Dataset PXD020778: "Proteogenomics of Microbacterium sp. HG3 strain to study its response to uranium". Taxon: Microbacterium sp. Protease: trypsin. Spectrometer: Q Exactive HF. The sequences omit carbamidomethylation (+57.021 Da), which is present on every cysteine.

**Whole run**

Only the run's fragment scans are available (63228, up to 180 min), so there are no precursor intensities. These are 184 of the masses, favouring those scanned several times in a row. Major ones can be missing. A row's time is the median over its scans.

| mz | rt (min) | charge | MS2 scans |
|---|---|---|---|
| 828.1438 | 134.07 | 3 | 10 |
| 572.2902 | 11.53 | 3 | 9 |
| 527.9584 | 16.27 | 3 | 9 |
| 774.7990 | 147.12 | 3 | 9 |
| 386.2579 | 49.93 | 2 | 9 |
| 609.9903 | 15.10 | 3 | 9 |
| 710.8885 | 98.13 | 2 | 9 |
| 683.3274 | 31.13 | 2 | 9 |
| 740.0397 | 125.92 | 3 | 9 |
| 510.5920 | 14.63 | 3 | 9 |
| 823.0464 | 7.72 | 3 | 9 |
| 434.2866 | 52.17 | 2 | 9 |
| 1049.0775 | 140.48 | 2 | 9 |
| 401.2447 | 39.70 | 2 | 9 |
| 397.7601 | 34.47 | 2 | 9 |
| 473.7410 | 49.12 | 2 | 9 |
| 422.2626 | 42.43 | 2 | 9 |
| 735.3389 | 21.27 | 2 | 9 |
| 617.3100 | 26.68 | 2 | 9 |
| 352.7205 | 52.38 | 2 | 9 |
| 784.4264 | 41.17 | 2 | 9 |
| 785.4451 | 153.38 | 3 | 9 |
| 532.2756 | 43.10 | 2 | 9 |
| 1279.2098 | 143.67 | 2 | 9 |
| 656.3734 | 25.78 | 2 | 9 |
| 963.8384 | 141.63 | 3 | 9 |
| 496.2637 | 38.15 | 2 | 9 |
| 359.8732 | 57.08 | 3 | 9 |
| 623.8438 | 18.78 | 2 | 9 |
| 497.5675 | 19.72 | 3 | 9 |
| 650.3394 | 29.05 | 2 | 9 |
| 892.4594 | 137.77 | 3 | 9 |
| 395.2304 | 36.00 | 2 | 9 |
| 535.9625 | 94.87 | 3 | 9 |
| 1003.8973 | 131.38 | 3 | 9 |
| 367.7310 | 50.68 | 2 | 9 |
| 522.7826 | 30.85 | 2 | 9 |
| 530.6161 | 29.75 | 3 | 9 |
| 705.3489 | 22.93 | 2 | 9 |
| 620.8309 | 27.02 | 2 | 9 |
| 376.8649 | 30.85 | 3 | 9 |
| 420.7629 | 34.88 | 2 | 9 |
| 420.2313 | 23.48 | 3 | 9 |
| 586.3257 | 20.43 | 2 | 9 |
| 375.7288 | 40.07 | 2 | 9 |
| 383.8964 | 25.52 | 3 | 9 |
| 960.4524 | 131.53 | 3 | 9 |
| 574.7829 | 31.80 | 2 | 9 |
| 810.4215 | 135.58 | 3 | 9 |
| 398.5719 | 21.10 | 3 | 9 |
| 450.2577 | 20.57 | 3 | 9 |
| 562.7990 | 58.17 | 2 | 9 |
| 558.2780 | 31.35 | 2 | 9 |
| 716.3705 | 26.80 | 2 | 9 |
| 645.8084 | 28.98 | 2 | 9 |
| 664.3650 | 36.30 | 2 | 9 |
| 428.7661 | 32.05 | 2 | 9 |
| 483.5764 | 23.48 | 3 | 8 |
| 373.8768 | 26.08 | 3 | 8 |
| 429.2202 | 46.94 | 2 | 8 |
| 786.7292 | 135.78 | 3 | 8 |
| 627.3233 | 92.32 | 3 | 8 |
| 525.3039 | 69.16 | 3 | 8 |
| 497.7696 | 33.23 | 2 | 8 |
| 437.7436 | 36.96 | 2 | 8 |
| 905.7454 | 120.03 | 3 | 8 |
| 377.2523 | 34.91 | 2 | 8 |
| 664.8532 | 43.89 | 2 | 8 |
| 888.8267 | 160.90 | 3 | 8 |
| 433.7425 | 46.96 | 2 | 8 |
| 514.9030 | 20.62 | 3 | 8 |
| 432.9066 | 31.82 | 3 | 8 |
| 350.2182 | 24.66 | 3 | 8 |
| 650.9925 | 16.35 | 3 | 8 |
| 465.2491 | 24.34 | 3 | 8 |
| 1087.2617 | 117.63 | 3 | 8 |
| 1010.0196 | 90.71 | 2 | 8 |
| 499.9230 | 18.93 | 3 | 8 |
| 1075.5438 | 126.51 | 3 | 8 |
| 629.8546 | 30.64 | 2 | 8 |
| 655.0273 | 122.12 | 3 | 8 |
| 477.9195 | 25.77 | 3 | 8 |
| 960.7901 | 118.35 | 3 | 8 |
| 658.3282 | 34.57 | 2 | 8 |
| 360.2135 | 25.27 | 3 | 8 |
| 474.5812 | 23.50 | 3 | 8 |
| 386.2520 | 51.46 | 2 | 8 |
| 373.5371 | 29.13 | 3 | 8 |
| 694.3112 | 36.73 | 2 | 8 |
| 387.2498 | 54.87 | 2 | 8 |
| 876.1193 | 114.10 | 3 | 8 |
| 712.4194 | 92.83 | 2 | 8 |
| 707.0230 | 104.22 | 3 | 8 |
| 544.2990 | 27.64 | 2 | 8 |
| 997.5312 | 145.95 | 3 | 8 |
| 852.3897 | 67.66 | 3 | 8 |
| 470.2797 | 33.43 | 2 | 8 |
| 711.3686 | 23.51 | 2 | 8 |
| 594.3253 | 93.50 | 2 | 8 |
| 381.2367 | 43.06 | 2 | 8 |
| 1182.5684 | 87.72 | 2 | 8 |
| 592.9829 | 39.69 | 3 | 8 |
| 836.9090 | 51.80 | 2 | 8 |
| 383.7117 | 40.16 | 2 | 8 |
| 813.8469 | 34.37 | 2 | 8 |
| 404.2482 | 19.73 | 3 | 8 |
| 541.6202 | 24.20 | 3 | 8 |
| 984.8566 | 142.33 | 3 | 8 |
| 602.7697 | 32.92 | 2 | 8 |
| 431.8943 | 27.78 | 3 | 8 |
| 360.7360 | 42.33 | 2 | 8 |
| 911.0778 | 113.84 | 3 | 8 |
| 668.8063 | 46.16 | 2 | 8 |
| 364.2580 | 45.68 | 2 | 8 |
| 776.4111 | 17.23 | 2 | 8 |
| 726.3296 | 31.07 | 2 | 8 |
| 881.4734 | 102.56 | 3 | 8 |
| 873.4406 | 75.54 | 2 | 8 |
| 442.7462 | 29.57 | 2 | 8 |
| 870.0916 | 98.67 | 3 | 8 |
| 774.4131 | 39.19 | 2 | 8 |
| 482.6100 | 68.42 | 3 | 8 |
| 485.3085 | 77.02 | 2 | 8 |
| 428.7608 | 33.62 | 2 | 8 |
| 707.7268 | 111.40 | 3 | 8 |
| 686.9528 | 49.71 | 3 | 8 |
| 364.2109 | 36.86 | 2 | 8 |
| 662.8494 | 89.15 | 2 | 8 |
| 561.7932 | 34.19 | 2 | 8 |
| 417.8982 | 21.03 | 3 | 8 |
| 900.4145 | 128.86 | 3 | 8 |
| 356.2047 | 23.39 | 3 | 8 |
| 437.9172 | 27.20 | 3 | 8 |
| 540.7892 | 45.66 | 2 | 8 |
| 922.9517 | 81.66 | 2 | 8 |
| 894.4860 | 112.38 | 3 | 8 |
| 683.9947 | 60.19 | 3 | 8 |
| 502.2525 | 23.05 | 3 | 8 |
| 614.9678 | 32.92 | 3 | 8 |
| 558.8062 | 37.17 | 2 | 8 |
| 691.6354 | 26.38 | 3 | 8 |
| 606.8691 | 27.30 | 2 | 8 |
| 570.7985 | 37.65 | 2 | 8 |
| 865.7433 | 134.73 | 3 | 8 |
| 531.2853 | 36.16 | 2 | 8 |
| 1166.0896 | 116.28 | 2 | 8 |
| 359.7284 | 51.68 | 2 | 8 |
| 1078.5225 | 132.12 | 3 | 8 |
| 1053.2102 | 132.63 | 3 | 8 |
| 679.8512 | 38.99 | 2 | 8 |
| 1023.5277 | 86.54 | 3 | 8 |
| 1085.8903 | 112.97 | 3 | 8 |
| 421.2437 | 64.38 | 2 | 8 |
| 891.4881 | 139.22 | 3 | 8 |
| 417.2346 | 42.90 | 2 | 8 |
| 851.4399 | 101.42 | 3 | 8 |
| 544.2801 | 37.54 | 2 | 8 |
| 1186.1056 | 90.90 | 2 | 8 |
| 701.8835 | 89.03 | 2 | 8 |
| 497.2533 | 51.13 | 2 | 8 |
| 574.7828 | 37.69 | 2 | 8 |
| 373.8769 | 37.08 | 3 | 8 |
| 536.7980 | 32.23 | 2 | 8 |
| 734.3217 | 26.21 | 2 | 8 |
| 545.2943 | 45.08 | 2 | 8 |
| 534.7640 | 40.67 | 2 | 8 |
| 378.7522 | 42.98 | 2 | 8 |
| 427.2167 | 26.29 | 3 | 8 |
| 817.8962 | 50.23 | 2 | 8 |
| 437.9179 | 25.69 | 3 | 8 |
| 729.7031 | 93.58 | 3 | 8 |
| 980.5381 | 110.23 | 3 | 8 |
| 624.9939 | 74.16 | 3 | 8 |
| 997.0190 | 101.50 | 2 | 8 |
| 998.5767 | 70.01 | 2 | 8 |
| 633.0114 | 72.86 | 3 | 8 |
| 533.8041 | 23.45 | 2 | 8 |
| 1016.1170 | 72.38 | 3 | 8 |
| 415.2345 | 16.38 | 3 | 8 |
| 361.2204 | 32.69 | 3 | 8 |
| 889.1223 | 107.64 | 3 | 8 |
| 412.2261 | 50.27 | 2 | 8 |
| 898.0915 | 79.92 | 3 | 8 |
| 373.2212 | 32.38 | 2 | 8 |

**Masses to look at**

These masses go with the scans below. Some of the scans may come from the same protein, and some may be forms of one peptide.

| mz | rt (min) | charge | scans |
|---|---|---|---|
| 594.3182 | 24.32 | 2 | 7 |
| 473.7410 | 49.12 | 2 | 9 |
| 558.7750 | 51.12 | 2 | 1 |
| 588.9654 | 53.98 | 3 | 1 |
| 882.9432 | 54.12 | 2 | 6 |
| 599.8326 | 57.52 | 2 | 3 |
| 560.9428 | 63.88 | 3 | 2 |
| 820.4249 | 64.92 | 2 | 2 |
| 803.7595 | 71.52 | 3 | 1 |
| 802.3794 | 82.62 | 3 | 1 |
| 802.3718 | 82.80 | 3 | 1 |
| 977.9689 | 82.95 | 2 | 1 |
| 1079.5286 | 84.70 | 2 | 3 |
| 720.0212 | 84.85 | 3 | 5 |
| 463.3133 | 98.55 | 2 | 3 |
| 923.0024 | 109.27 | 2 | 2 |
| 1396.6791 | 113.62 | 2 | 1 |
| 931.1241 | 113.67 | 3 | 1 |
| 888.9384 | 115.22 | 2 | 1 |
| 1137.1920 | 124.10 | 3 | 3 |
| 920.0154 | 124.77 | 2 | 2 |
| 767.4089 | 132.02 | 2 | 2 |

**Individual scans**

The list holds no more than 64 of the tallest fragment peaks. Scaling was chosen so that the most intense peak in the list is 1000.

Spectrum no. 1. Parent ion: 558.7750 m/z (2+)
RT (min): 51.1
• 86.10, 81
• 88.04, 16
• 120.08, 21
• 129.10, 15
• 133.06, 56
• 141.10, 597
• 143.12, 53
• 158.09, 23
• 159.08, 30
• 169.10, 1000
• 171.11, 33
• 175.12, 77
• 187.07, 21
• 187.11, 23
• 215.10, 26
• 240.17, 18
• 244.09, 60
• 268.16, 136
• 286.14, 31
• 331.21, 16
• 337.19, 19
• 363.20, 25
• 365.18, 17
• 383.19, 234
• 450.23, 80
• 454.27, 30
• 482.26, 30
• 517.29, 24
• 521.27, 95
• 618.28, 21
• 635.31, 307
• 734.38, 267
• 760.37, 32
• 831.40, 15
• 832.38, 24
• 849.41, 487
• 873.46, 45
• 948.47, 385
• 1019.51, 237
Peaks accounted for:
| m/z | ion |
|---|---|
| 175.12 | y1 |
| 331.21 | y3 |
| 517.29 | y4 |
| 760.37 | y6 |
| 873.46 | y7 |
| 244.09 | b2 |
| 158.09 | y1-NH3 |
| 88.04 | a1 |
| 86.10 | L/I immonium |
Interpretation: DQLNEWGVR (prob. 85%)
Protein: Isoprenyl transferase (PWF71_07220, A0AAJ5VDY4, Microbacterium maritypicum)

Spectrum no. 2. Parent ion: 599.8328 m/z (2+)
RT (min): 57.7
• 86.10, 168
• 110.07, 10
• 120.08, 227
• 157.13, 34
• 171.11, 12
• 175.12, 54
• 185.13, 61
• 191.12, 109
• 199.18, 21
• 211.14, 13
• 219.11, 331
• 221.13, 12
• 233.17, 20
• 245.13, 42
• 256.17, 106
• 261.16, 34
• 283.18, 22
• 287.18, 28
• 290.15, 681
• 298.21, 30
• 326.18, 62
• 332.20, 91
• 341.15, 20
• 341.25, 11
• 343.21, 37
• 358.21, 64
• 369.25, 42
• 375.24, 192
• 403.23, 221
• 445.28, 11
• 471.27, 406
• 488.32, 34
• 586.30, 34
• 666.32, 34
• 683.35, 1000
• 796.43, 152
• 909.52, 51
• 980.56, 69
Peaks accounted for:
| m/z | ion |
|---|---|
| 175.12 | y1 |
| 343.21 | y3 |
| 471.27 | y5 |
| 586.30 | y6 |
| 683.35 | y7 |
| 796.43 | y8 |
| 909.52 | y9 |
| 980.56 | y10 |
| 219.11 | b2 |
| 290.15 | b3 |
| 403.23 | b4 |
| 326.18 | y3-NH3 |
| 666.32 | y7-NH3 |
| 191.12 | a2 |
| 375.24 | a4 |
| 157.13 | int. AL-CO |
| 185.13 | int. AL |
| 211.14 | int. IP |
| 256.17 | int. AAL |
| 298.21 | int. ALI |
| 341.15 | int. PDGA |
| 369.25 | int. AALI |
| 86.10 | L/I immonium |
| 120.08 | F immonium |
Interpretation: FAALIPDGAPAR (prob. 99%)

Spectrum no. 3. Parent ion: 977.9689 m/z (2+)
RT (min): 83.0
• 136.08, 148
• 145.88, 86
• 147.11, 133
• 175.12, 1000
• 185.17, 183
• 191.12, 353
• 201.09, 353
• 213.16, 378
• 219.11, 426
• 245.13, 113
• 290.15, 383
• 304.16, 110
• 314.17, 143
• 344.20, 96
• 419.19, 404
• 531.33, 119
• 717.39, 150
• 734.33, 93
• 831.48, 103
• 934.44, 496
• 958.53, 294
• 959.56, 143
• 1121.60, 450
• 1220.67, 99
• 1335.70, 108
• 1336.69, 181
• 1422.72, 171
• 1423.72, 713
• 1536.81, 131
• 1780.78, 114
Peaks accounted for: nothing assigned
Interpretation: unidentified
Part of the spectrum fits: AFAELSDVYQIADKVER/2 at m/z 977.50, with y1 175.12, b2 219.11, b3 290.15, y2 304.16, b4 419.19, y6 717.39, b7 734.33, y8 958.53, y9 1121.60, y11 1335.70, y12 1422.72

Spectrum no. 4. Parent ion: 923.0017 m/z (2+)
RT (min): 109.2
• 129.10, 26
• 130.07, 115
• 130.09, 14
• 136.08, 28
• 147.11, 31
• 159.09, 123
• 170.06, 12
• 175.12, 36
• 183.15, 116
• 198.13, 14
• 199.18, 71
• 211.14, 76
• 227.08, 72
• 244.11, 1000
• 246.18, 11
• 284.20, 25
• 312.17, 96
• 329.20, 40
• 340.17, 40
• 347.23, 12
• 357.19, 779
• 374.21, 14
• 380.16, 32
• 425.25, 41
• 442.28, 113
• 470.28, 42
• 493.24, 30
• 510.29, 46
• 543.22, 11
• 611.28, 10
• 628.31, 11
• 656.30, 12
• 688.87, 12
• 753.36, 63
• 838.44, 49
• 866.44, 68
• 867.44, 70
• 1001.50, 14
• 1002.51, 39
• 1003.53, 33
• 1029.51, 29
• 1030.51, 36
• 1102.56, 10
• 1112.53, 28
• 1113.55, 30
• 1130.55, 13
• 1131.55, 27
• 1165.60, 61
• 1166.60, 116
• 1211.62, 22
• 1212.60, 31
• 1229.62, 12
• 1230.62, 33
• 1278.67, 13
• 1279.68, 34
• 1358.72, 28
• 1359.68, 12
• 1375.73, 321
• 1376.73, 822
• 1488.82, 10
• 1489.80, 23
Peaks accounted for:
| m/z | ion |
|---|---|
| 147.11 | y1 |
| 246.18 | y2 |
| 347.23 | y3 |
| 510.29 | y4 |
| 1165.60 | y10 |
| 1278.67 | y11 |
| 1375.73 | y12 |
| 1488.82 | y13 |
| 244.11 | b2 |
| 357.19 | b3 |
| 470.28 | b4 |
| 129.10 | y1-H2O |
| 130.09 | y1-NH3 |
| 329.20 | a3 |
| 442.28 | a4 |
| 183.15 | int. IP-CO |
| 211.14 | int. IP |
| 284.20 | int. GLI |
| 374.21 | int. PLY |
| 380.16 | int. N[Ammonia-loss]GPQ |
| 136.08 | Y immonium |
| 159.09 | W immonium |
Interpretation: WGLIPLYN[Ammonia-loss]GPQIYTVK (prob. 55%) or WGLIPLYNGPQ[Ammonia-loss]IYTVK (prob. 15%)
The site of the modification is ambiguous.
Protein: ABC transporter family substrate-binding protein (F6W70_09620, A0AAD4A024, Microbacterium maritypicum), if the peptide is right

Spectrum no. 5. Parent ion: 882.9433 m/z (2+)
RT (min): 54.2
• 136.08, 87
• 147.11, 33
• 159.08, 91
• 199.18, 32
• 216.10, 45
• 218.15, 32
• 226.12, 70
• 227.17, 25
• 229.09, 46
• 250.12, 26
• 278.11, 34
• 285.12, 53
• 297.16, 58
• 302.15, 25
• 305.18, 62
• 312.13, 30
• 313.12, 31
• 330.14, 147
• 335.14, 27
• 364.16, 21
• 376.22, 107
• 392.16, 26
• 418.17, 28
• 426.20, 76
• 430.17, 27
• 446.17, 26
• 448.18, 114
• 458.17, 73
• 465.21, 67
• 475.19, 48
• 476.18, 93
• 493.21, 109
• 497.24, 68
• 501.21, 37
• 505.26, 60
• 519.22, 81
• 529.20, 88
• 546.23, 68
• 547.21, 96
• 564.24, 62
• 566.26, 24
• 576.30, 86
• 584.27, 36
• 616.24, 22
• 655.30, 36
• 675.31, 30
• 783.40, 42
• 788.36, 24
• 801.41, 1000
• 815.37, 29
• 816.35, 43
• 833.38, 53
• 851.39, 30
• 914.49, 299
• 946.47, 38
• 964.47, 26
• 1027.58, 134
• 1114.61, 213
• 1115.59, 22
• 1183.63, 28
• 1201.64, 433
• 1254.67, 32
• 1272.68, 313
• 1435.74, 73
Peaks accounted for:
| m/z | ion |
|---|---|
| 147.11 | y1 |
| 218.15 | y2 |
| 305.18 | y3 |
| 376.22 | y4 |
| 505.26 | y5 |
| 576.30 | y6 |
| 801.41 | y8 |
| 914.49 | y9 |
| 1027.58 | y10 |
| 1114.61 | y11 |
| 1201.64 | y12 |
| 1272.68 | y13 |
| 1435.74 | y14 |
| 159.08 | b2 |
| 216.10 | b3 |
| 330.14 | b4 |
| 493.21 | b5 |
| 564.24 | b6 |
| 851.39 | b9 |
| 964.47 | b10 |
| 783.40 | y8-H2O |
| 1183.63 | y12-H2O |
| 1254.67 | y13-H2O |
| 312.13 | b4-H2O |
| 313.12 | b4-NH3 |
| 475.19 | b5-H2O |
| 476.18 | b5-NH3 |
| 546.23 | b6-H2O |
| 547.21 | b6-NH3 |
| 833.38 | b9-H2O |
| 946.47 | b10-H2O |
| 302.15 | a4 |
| 465.21 | a5 |
| 199.18 | int. LL-CO |
| 226.12 | int. PQ |
| 227.17 | int. LL |
| 229.09 | int. GGN |
| 250.12 | int. NY-CO |
| 278.11 | int. NY |
| 297.16 | int. PQA |
| 335.14 | int. GNY |
| 392.16 | int. GGNY |
| 426.20 | int. PQAE |
| 497.24 | int. PQAEA |
| 584.27 | int. PQAEAS |
| 136.08 | Y immonium |
Interpretation: TGGNYASSLLPQAEASAK (prob. 99%)

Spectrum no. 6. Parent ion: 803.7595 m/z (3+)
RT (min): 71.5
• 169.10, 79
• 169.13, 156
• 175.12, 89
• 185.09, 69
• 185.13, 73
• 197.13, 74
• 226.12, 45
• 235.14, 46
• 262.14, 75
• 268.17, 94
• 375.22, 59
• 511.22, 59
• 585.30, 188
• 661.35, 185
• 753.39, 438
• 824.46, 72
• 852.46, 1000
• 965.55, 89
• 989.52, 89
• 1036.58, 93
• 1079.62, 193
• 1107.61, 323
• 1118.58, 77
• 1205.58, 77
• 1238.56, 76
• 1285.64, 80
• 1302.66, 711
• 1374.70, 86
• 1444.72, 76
Peaks accounted for:
| m/z | ion |
|---|---|
| 262.14 | y2 |
| 375.22 | y3 |
| 661.35 | y6 |
| 989.52 | y9 |
| 1118.58 | y10 |
| 1205.58 | y11 |
| 1302.66 | y12 |
| 1444.72 | y14 |
| 585.30 | b5 |
| 753.39 | b7 |
| 852.46 | b8 |
| 965.55 | b9 |
| 1036.58 | b10 |
| 1107.61 | b11 |
| 1285.64 | y12-NH3 |
| 824.46 | a8 |
| 1079.62 | a11 |
| 169.10 | int. AP |
| 185.09 | int. PS |
| 185.13 | int. LA |
| 268.17 | int. PAV |
Interpretation: RDELAPAVLAAPSENTLNTALDK (prob. 99%)

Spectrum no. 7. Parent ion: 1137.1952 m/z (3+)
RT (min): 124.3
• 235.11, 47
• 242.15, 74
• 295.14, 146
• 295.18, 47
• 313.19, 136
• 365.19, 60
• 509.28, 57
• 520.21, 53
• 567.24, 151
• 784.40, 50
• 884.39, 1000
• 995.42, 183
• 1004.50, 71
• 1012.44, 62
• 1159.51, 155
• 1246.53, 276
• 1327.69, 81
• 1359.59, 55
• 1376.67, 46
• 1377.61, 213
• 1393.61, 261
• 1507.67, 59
Peaks accounted for:
| m/z | ion |
|---|---|
| 365.19 | y3 |
| 567.24 | y5 |
| 884.39 | y8 |
| 1012.44 | y9 |
| 1159.51 | y10 |
| 1246.53 | y11 |
| 1393.61 | y12 |
| 242.15 | b2 |
| 313.19 | b3 |
| 784.40 | b7 |
| 1004.50 | b9 |
| 1377.61 | b12 |
| 995.42 | y9-NH3 |
| 295.18 | b3-H2O |
| 1359.59 | b12-H2O |
| 235.11 | int. FS |
Interpretation: QIAWN[Deamidated]GLGYEEDPAGSLTLFSFQPGYSDSMK (prob. 80%)
Protein: ABC transporter family substrate-binding protein (F6W70_09620, A0AAD4A024, Microbacterium maritypicum), if the peptide is right

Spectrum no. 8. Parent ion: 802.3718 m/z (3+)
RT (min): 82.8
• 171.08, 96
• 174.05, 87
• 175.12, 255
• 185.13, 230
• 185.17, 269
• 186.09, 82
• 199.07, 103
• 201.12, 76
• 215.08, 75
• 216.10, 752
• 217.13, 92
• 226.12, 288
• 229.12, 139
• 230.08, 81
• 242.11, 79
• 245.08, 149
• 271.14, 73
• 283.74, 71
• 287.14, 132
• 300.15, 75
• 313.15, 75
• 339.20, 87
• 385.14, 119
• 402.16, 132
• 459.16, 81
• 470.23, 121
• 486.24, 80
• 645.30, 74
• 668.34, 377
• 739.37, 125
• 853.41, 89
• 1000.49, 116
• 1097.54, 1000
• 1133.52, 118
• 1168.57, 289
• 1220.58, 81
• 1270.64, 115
Peaks accounted for:
| m/z | ion |
|---|---|
| 470.23 | y4 |
| 668.34 | y6 |
| 739.37 | y7 |
| 853.41 | y8 |
| 1000.49 | y9 |
| 1097.54 | y10 |
| 1168.57 | y11 |
| 216.10 | b2 |
| 287.14 | b3 |
| 402.16 | b4 |
| 199.07 | b2-NH3 |
| 385.14 | b4-NH3 |
| 186.09 | int. NA |
| 201.12 | int. DL-CO |
| 229.12 | int. DL |
| 245.08 | int. DE |
| 300.15 | int. ADL |
Interpretation: TNADLFVDEMTAPFNAPTHGEK (prob. 90%)
Protein: phospholipase C (PWF71_17510, A0AAJ5VB80, Microbacterium maritypicum)

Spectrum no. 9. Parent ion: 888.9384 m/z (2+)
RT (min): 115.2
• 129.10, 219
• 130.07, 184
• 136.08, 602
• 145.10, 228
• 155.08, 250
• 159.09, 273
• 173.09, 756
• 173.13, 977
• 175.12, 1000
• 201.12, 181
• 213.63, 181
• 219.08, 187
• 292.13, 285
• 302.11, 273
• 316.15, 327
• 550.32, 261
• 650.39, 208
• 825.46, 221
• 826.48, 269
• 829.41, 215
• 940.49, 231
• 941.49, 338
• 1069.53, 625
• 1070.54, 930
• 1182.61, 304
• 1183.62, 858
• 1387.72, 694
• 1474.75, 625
Peaks accounted for:
| m/z | ion |
|---|---|
| 175.12 | y1 |
| 825.46 | y6 |
| 940.49 | y7 |
| 1069.53 | y8 |
| 1182.61 | y9 |
| 173.09 | b2 |
| 155.08 | b2-H2O |
| 145.10 | a2 |
| 292.13 | int. SGF |
| 136.08 | Y immonium |
Interpretation: ATMSGFLEDYIINFR (prob. 90%)
Protein: phospholipase C (PWF71_17510, A0AAJ5VB80, Microbacterium maritypicum)

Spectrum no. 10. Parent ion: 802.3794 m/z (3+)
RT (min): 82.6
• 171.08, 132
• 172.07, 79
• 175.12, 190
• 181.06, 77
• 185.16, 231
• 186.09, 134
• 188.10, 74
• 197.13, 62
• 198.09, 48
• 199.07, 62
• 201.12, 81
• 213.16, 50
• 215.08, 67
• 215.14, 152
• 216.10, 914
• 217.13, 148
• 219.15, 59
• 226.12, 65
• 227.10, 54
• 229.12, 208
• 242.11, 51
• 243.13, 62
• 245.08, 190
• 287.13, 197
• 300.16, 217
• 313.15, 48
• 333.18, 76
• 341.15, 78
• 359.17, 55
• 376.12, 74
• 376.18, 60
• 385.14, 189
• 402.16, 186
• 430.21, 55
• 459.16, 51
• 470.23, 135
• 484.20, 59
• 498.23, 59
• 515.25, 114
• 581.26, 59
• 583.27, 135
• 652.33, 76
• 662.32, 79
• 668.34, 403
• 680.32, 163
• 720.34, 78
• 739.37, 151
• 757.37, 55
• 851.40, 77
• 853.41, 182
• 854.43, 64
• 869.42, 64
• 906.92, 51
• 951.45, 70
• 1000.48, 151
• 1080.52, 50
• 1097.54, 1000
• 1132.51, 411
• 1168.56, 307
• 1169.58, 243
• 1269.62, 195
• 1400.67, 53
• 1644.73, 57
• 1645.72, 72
Same precursor as scan 8 and at about the same time. Shared peaks include that scan's b4, y4, y6, y7, y8, y9, y10 and y11.
Peaks accounted for:
| m/z | ion |
|---|---|
| 333.18 | y3 |
| 470.23 | y4 |
| 668.34 | y6 |
| 739.37 | y7 |
| 853.41 | y8 |
| 1000.48 | y9 |
| 1097.54 | y10 |
| 1168.56 | y11 |
| 1269.62 | y12 |
| 1400.67 | y13 |
| 1644.73 | y15 |
| 216.10 | b2 |
| 287.13 | b3 |
| 402.16 | b4 |
| 515.25 | b5 |
| 662.32 | b6 |
| 1080.52 | y10-NH3 |
| 198.09 | b2-H2O |
| 199.07 | b2-NH3 |
| 385.14 | b4-NH3 |
| 498.23 | b5-NH3 |
| 188.10 | a2 |
| 186.09 | int. NA |
| 201.12 | int. DL-CO |
| 229.12 | int. DL |
| 245.08 | int. DE |
| 300.16 | int. ADL |
| 359.17 | int. PFN |
| 376.12 | int. DEM |
| 376.18 | int. DLF |
| 430.21 | int. APFN |
Interpretation: TNADLFVDEMTAPFNAPTHGEK (prob. 90%)
Protein: phospholipase C (PWF71_17510, A0AAJ5VB80, Microbacterium maritypicum)

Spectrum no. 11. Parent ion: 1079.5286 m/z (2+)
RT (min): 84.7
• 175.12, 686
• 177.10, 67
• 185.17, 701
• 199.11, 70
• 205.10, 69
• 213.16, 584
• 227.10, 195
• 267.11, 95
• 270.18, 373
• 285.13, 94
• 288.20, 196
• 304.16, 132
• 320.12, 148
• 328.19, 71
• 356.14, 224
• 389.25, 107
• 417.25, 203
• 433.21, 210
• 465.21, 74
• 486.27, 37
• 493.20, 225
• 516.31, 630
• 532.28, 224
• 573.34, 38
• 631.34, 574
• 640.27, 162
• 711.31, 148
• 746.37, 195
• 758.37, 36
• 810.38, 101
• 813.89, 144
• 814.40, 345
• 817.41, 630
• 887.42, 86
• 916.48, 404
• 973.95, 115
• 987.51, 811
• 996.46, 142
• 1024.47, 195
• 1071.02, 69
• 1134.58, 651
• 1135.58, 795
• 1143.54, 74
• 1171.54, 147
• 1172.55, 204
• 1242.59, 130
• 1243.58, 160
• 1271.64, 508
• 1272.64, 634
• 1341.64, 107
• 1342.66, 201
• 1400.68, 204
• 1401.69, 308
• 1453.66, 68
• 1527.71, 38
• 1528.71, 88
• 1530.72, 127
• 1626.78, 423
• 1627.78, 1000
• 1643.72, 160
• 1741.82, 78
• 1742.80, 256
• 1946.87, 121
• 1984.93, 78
Peaks accounted for:
| m/z | ion |
|---|---|
| 175.12 | y1 |
| 304.16 | y2 |
| 516.31 | y4 |
| 631.34 | y5 |
| 746.37 | y6 |
| 817.41 | y7 |
| 916.48 | y8 |
| 987.51 | y9 |
| 1134.58 | y10 |
| 1271.64 | y11 |
| 1400.68 | y12 |
| 1626.78 | y14 |
| 813.89 | y14 2+ |
| 213.16 | b2 |
| 270.18 | b3 |
| 417.25 | b4 |
| 532.28 | b5 |
| 758.37 | b7 |
| 887.42 | b8 |
| 1024.47 | b9 |
| 1171.54 | b10 |
| 1242.59 | b11 |
| 1341.64 | b12 |
| 1527.71 | b14 |
| 1741.82 | b16 |
| 185.17 | a2 |
| 389.25 | a4 |
| 1143.54 | a10 |
| 1071.02 | precursor-NH3 2+ |
| 177.10 | int. GF-CO |
| 199.11 | int. PE-CO |
| 205.10 | int. GF |
| 227.10 | int. PE |
| 267.11 | int. EH |
| 285.13 | int. HF |
| 320.12 | int. GFD |
| 328.19 | int. DVI |
| 356.14 | int. PEE |
| 433.21 | int. LGFD |
| 493.20 | int. PEEH |
| 640.27 | int. PEEHF |
| 711.31 | int. PEEHFA |
| 1135.58 | y10 isotope |
| 1172.55 | b10 isotope |
| 1272.64 | y11 isotope |
| 1401.69 | y12 isotope |
Interpretation: VLGFDPEEHFAVADDVIER (prob. 99%)

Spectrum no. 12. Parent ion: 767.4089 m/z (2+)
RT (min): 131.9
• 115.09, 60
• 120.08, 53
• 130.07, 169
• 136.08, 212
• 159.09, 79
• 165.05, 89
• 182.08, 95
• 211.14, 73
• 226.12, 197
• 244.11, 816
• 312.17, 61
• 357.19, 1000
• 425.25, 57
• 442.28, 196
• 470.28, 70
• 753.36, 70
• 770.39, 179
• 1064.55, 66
Peaks accounted for:
| m/z | ion |
|---|---|
| 182.08 | y1 |
| 1064.55 | y9 |
| 244.11 | b2 |
| 357.19 | b3 |
| 470.28 | b4 |
| 442.28 | a4 |
| 211.14 | int. IP |
| 226.12 | int. PQ |
| 136.08 | Y immonium |
| 159.09 | W immonium |
Interpretation: WGLIPLYNGPQIY (prob. 75%)
Protein: ABC transporter family substrate-binding protein (F6W70_09620, A0AAD4A024, Microbacterium maritypicum), if the peptide is right

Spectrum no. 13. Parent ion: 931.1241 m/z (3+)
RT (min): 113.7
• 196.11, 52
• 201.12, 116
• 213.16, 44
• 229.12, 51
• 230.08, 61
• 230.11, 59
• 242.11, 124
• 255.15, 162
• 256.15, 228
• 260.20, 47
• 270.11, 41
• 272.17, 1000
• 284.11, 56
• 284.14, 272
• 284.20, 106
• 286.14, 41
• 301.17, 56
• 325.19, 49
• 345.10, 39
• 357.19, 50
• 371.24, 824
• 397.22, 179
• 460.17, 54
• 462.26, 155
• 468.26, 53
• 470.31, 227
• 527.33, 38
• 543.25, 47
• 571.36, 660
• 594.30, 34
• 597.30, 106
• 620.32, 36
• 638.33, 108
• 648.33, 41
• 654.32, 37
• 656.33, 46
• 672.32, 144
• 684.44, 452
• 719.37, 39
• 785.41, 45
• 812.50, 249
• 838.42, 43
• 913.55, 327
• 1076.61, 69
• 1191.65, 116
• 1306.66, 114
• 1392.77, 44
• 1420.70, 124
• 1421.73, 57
Peaks accounted for:
| m/z | ion |
|---|---|
| 272.17 | y2 |
| 371.24 | y3 |
| 470.31 | y4 |
| 571.36 | y5 |
| 684.44 | y6 |
| 812.50 | y7 |
| 913.55 | y8 |
| 1076.61 | y9 |
| 1191.65 | y10 |
| 1306.66 | y11 |
| 1420.70 | y12 |
| 543.25 | b5 |
| 656.33 | b6 |
| 255.15 | y2-NH3 |
| 242.11 | b3-H2O |
| 638.33 | b6-H2O |
| 838.42 | b8-H2O |
| 201.12 | int. SL |
| 230.08 | int. ND |
| 230.11 | int. TQ |
| 256.15 | int. PW-CO |
| 284.14 | int. PW |
| 345.10 | int. NDD |
| 397.22 | int. PWL |
| 468.26 | int. PWLA |
| 597.30 | int. PWLAE |
Interpretation: GTTPWLAESLEWNDDYTQLTVVPR (prob. 99%)

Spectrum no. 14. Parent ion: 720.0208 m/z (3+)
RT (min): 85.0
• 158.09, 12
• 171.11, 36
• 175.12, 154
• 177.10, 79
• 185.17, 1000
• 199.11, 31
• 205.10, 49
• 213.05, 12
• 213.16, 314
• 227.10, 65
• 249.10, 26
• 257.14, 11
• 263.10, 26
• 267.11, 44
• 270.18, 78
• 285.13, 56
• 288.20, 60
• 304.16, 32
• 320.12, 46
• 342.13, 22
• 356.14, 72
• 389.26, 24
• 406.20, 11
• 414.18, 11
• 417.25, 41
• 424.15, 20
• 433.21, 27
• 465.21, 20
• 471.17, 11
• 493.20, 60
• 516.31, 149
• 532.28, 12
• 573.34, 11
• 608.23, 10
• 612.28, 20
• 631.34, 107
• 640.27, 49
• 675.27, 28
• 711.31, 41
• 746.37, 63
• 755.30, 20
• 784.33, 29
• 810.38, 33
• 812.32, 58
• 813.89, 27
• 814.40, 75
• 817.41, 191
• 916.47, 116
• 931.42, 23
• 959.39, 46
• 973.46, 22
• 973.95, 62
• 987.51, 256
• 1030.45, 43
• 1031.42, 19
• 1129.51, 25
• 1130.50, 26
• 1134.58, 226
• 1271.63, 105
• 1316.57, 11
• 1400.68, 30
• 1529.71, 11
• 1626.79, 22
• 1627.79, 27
Same neutral mass as scan 11, at another charge and at about the same time. Shared peaks include scan 11's y7, y8, y9, y10, y11, y12, y14 and y14 2+.
Peaks accounted for:
| m/z | ion |
|---|---|
| 175.12 | y1 |
| 304.16 | y2 |
| 516.31 | y4 |
| 631.34 | y5 |
| 746.37 | y6 |
| 817.41 | y7 |
| 916.47 | y8 |
| 987.51 | y9 |
| 1134.58 | y10 |
| 1271.63 | y11 |
| 1400.68 | y12 |
| 1529.71 | y13 |
| 1626.79 | y14 |
| 813.89 | y14 2+ |
| 213.16 | b2 |
| 270.18 | b3 |
| 417.25 | b4 |
| 532.28 | b5 |
| 158.09 | y1-NH3 |
| 185.17 | a2 |
| 389.26 | a4 |
| 171.11 | int. LG |
| 177.10 | int. GF-CO |
| 199.11 | int. PE-CO |
| 205.10 | int. GF |
| 227.10 | int. PE |
| 249.10 | int. EH-H2O |
| 257.14 | int. HF-CO |
| 263.10 | int. FD |
| 267.11 | int. EH |
| 285.13 | int. HF |
| 320.12 | int. GFD |
| 342.13 | int. DPE |
| 356.14 | int. PEE |
| 414.18 | int. EHF |
| 433.21 | int. LGFD |
| 471.17 | int. DPEE |
| 493.20 | int. PEEH |
| 640.27 | int. PEEHF |
| 711.31 | int. PEEHFA |
| 1627.79 | y14 isotope |
Interpretation: VLGFDPEEHFAVADDVIER (prob. 99%)

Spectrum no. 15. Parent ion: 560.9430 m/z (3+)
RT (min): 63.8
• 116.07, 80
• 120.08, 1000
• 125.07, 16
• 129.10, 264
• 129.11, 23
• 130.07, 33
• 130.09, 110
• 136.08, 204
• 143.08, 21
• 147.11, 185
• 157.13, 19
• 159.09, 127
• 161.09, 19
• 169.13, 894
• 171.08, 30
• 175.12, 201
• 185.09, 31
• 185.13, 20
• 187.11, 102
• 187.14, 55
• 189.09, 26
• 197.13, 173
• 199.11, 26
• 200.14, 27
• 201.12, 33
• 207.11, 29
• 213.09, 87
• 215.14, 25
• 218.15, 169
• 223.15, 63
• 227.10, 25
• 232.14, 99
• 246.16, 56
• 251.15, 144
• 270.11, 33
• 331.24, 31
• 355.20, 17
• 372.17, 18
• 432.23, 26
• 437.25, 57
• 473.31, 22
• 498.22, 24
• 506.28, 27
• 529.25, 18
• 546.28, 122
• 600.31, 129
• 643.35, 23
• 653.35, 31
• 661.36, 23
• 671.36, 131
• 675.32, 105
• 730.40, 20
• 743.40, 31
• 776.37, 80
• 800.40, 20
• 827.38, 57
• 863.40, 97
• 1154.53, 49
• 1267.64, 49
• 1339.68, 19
Peaks accounted for:
| m/z | ion |
|---|---|
| 175.12 | y1 |
| 246.16 | y2 |
| 432.23 | y3 |
| 546.28 | y4 |
| 675.32 | y5 |
| 776.37 | y6 |
| 863.40 | y7 |
| 251.15 | b2 |
| 437.25 | b4 |
| 600.31 | b5 |
| 671.36 | b6 |
| 529.25 | y4-NH3 |
| 653.35 | b6-H2O |
| 800.40 | b7-H2O |
| 223.15 | a2 |
| 643.35 | a6 |
| 161.09 | int. ST-CO |
| 171.08 | int. ST-H2O |
| 187.11 | int. SV |
| 189.09 | int. ST |
| 201.12 | int. LS |
| 372.17 | int. NWA |
| 120.08 | F immonium |
| 129.11 | R immonium |
| 136.08 | Y immonium |
| 159.09 | W immonium |
Interpretation: HLSVYAFSTENWAR (prob. 99%)
Protein: Isoprenyl transferase (PWF71_07220, A0AAJ5VDY4, Microbacterium maritypicum)

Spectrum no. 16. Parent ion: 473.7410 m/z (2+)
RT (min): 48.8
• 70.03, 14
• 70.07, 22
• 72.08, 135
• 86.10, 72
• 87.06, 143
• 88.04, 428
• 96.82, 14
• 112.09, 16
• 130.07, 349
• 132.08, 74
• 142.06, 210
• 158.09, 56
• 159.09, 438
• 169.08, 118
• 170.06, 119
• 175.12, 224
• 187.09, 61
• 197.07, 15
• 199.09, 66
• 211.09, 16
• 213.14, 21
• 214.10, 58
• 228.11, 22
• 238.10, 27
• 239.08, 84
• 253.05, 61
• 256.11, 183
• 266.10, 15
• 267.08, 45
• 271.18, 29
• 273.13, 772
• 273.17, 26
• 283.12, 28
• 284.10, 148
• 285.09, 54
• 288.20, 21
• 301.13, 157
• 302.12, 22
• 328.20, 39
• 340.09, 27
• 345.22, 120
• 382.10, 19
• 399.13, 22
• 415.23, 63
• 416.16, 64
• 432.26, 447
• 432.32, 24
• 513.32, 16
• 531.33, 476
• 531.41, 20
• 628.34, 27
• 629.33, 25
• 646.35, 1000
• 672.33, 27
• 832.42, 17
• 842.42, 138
Peaks accounted for:
| m/z | ion |
|---|---|
| 175.12 | y1 |
| 288.20 | y2 |
| 345.22 | y3 |
| 432.26 | y4 |
| 531.33 | y5 |
| 646.35 | y6 |
| 301.13 | b2 |
| 416.16 | b3 |
| 158.09 | y1-NH3 |
| 271.18 | y2-NH3 |
| 328.20 | y3-NH3 |
| 415.23 | y4-NH3 |
| 513.32 | y5-H2O |
| 628.34 | y6-H2O |
| 629.33 | y6-NH3 |
| 283.12 | b2-H2O |
| 284.10 | b2-NH3 |
| 399.13 | b3-NH3 |
| 87.06 | a1 |
| 273.13 | a2 |
| 72.08 | V immonium |
| 86.10 | L/I immonium |
| 88.04 | D immonium |
| 112.09 | R-NH3 immonium |
| 159.09 | W immonium |
Interpretation: NWDVSGLR (prob. 99%)
Protein: ABC transporter family substrate-binding protein (F6W70_09620, A0AAD4A024, Microbacterium maritypicum)

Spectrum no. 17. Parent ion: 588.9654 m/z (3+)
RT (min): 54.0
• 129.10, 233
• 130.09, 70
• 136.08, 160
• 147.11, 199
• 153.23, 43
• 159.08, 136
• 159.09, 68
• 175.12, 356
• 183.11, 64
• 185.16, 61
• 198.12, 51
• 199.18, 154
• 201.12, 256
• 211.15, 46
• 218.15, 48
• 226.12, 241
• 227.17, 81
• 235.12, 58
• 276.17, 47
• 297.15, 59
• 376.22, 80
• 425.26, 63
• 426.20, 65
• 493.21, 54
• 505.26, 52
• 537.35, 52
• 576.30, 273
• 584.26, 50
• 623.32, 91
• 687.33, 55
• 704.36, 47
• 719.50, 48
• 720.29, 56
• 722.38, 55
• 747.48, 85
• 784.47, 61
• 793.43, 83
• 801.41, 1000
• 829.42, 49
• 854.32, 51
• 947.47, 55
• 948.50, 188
Same neutral mass as scan 5, in a different charge state and at about the same time. Recurring here: that scan's b2, b5, y1, y2, y4, y5, y6 and y8.
Peaks accounted for:
| m/z | ion |
|---|---|
| 147.11 | y1 |
| 218.15 | y2 |
| 376.22 | y4 |
| 505.26 | y5 |
| 576.30 | y6 |
| 704.36 | y7 |
| 801.41 | y8 |
| 159.08 | b2 |
| 493.21 | b5 |
| 129.10 | y1-H2O |
| 130.09 | y1-NH3 |
| 201.12 | y2-NH3 |
| 687.33 | y7-NH3 |
| 720.29 | b8-H2O |
| 198.12 | int. PQ-CO |
| 199.18 | int. LL-CO |
| 211.15 | int. LP |
| 226.12 | int. PQ |
| 227.17 | int. LL |
| 297.15 | int. PQA |
| 426.20 | int. PQAE |
| 136.08 | Y immonium |
Interpretation: TGGNYASSLLPQAEASAK (prob. 99%)

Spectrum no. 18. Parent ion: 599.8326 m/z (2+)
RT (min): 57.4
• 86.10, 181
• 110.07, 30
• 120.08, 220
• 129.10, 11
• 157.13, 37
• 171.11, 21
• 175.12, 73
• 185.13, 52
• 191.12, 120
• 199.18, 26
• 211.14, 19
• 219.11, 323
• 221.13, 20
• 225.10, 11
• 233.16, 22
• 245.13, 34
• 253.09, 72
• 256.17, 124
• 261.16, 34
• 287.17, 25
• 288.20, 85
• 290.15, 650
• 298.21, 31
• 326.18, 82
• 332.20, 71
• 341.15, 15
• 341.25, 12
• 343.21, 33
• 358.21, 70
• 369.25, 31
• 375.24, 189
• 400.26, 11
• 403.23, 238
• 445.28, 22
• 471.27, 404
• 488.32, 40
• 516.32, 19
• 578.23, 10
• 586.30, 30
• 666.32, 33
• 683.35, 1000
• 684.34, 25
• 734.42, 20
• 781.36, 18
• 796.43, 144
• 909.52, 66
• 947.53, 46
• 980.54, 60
Same precursor as scan 2 and at about the same time. Recurring here: scan 2's y1, y3, y5, y6, y7, y8, y9 and y10.
Peaks accounted for:
| m/z | ion |
|---|---|
| 175.12 | y1 |
| 343.21 | y3 |
| 471.27 | y5 |
| 586.30 | y6 |
| 683.35 | y7 |
| 796.43 | y8 |
| 909.52 | y9 |
| 980.54 | y10 |
| 219.11 | b2 |
| 290.15 | b3 |
| 403.23 | b4 |
| 516.32 | b5 |
| 326.18 | y3-NH3 |
| 666.32 | y7-NH3 |
| 191.12 | a2 |
| 375.24 | a4 |
| 488.32 | a5 |
| 157.13 | int. AL-CO |
| 185.13 | int. AL |
| 211.14 | int. IP |
| 256.17 | int. AAL |
| 298.21 | int. ALI |
| 341.15 | int. PDGA |
| 369.25 | int. AALI |
| 86.10 | L/I immonium |
| 120.08 | F immonium |
Interpretation: FAALIPDGAPAR (prob. 99%)

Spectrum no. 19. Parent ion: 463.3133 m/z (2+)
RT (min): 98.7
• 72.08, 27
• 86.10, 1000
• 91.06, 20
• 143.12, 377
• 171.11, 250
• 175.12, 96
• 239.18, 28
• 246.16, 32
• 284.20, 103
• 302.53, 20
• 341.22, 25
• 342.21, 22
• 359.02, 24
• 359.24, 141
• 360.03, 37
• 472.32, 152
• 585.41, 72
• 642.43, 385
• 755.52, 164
Peaks accounted for:
| m/z | ion |
|---|---|
| 175.12 | y1 |
| 246.16 | y2 |
| 359.24 | y3 |
| 472.32 | y4 |
| 585.41 | y5 |
| 642.43 | y6 |
| 755.52 | y7 |
| 171.11 | b2 |
| 284.20 | b3 |
| 341.22 | b4 |
| 342.21 | y3-NH3 |
| 143.12 | a2 |
| 86.10 | L/I immonium |
Interpretation: GLLGLLLAR (prob. 99%)
Protein: phospholipase C (PWF71_17510, A0AAJ5VB80, Microbacterium maritypicum)

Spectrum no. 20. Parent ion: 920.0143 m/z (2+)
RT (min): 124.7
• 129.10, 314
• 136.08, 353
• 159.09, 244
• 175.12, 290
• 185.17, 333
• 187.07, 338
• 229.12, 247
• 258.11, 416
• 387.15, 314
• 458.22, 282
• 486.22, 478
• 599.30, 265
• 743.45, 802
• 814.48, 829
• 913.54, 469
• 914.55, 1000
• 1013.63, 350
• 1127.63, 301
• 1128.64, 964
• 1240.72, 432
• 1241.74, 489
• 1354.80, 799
Peaks accounted for:
| m/z | ion |
|---|---|
| 743.45 | y8 |
| 814.48 | y9 |
| 913.54 | y10 |
| 1127.63 | y12 |
| 1240.72 | y13 |
| 258.11 | b3 |
| 387.15 | b4 |
| 486.22 | b5 |
| 599.30 | b6 |
| 129.10 | y1-H2O |
| 458.22 | a5 |
| 187.07 | int. GE |
| 229.12 | int. EV |
Interpretation: AGEEVLLDVVAGAIQAGVK (prob. 90%)
Protein: Isoprenyl transferase (PWF71_07220, A0AAJ5VDY4, Microbacterium maritypicum)

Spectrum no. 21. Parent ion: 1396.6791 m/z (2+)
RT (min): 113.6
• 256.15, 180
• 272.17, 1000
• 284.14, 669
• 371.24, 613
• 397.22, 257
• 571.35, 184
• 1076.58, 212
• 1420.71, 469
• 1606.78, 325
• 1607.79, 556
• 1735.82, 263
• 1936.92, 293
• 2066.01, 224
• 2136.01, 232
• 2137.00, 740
Peaks accounted for: nothing assigned
Interpretation: no peptide assigned

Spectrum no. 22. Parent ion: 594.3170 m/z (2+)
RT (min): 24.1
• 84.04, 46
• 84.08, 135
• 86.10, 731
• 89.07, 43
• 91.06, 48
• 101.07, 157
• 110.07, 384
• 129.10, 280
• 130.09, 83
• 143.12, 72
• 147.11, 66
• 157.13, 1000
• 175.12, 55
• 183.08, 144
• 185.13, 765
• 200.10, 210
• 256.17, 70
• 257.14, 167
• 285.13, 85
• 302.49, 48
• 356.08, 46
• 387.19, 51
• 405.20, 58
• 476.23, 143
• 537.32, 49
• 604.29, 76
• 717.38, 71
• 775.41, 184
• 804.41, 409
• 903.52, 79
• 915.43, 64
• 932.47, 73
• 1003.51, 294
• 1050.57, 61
Peaks accounted for:
| m/z | ion |
|---|---|
| 147.11 | y1 |
| 405.20 | y3 |
| 476.23 | y4 |
| 604.29 | y5 |
| 717.38 | y6 |
| 804.41 | y7 |
| 932.47 | y8 |
| 1003.51 | y9 |
| 185.13 | b2 |
| 256.17 | b3 |
| 129.10 | y1-H2O |
| 130.09 | y1-NH3 |
| 387.19 | y3-H2O |
| 915.43 | y8-NH3 |
| 157.13 | a2 |
| 200.10 | int. AQ |
| 84.04 | E-H2O immonium |
| 84.08 | K-NH3 immonium |
| 86.10 | L/I immonium |
| 101.07 | Q immonium |
Interpretation: ALAQSLQAQ[Deamidated]EK (prob. 95%)
Protein: ABC transporter family substrate-binding protein (F6W70_09620, A0AAD4A024, Microbacterium maritypicum)

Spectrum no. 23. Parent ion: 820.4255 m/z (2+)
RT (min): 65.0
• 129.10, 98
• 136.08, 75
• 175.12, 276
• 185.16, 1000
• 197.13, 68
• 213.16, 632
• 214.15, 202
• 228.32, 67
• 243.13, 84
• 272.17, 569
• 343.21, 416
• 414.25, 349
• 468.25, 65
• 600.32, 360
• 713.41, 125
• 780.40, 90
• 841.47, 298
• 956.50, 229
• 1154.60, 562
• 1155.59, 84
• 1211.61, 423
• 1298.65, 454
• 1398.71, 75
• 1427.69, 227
Peaks accounted for:
| m/z | ion |
|---|---|
| 175.12 | y1 |
| 272.17 | y2 |
| 343.21 | y3 |
| 414.25 | y4 |
| 600.32 | y5 |
| 713.41 | y6 |
| 841.47 | y7 |
| 956.50 | y8 |
| 1154.60 | y10 |
| 1211.61 | y11 |
| 1298.65 | y12 |
| 1427.69 | y13 |
| 213.16 | b2 |
| 468.25 | b5-H2O |
| 185.16 | a2 |
| 243.13 | int. LE |
Interpretation: VLESGPTDQLWAAPR (prob. 99%)

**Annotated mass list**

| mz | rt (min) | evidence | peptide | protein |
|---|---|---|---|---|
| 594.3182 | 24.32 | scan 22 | ALAQSLQAQ[Deamidated]EK | ABC transporter family substrate-binding protein (A0AAD4A024) |
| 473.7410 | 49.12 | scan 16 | NWDVSGLR | ABC transporter family substrate-binding protein (A0AAD4A024) |
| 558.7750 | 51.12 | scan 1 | DQLNEWGVR | Isoprenyl transferase (A0AAJ5VDY4) |
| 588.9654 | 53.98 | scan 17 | TGGNYASSLLPQAEASAK | - |
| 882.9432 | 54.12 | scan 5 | TGGNYASSLLPQAEASAK | - |
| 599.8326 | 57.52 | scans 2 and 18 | FAALIPDGAPAR | - |
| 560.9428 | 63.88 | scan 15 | HLSVYAFSTENWAR | Isoprenyl transferase (A0AAJ5VDY4) |
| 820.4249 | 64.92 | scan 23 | VLESGPTDQLWAAPR | - |
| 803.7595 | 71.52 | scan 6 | RDELAPAVLAAPSENTLNTALDK | - |
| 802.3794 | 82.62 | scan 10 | TNADLFVDEMTAPFNAPTHGEK | phospholipase C (A0AAJ5VB80) |
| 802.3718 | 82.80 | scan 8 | TNADLFVDEMTAPFNAPTHGEK | phospholipase C (A0AAJ5VB80) |
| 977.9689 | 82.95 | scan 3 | unassigned | - |
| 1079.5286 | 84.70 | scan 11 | VLGFDPEEHFAVADDVIER | - |
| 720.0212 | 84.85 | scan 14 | VLGFDPEEHFAVADDVIER | - |
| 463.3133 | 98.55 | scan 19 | GLLGLLLAR | phospholipase C (A0AAJ5VB80) |
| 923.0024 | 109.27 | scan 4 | WGLIPLYN[Ammonia-loss]GPQIYTVK (uncertain) | ABC transporter family substrate-binding protein (A0AAD4A024), if the peptide is right |
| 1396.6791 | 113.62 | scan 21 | unassigned | - |
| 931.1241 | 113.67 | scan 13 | GTTPWLAESLEWNDDYTQLTVVPR | - |
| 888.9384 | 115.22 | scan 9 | ATMSGFLEDYIINFR | phospholipase C (A0AAJ5VB80) |
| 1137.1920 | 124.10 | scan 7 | QIAWN[Deamidated]GLGYEEDPAGSLTLFSFQPGYSDSMK (uncertain) | ABC transporter family substrate-binding protein (A0AAD4A024), if the peptide is right |
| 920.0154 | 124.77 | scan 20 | AGEEVLLDVVAGAIQAGVK | Isoprenyl transferase (A0AAJ5VDY4) |
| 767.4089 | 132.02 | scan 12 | WGLIPLYNGPQIY (uncertain) | ABC transporter family substrate-binding protein (A0AAD4A024), if the peptide is right |

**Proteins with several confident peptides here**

- Scans 1, 15 and 20: 3 peptides of Isoprenyl transferase (PWF71_07220, A0AAJ5VDY4, Microbacterium maritypicum). These scans cover residues 58-90 and 111-119 of its 267 residues.
- Scans 8, 9, 10 and 19: 3 peptides of phospholipase C (PWF71_17510, A0AAJ5VB80, Microbacterium maritypicum). These scans cover residues 160-196 and 547-555 of its 588 residues.
- Scans 16 and 22: 2 peptides of ABC transporter family substrate-binding protein (F6W70_09620, A0AAD4A024, Microbacterium maritypicum). These scans cover residues 420-430 and 454-461 of its 569 residues. Scans 4, 7 and 12 may belong here too.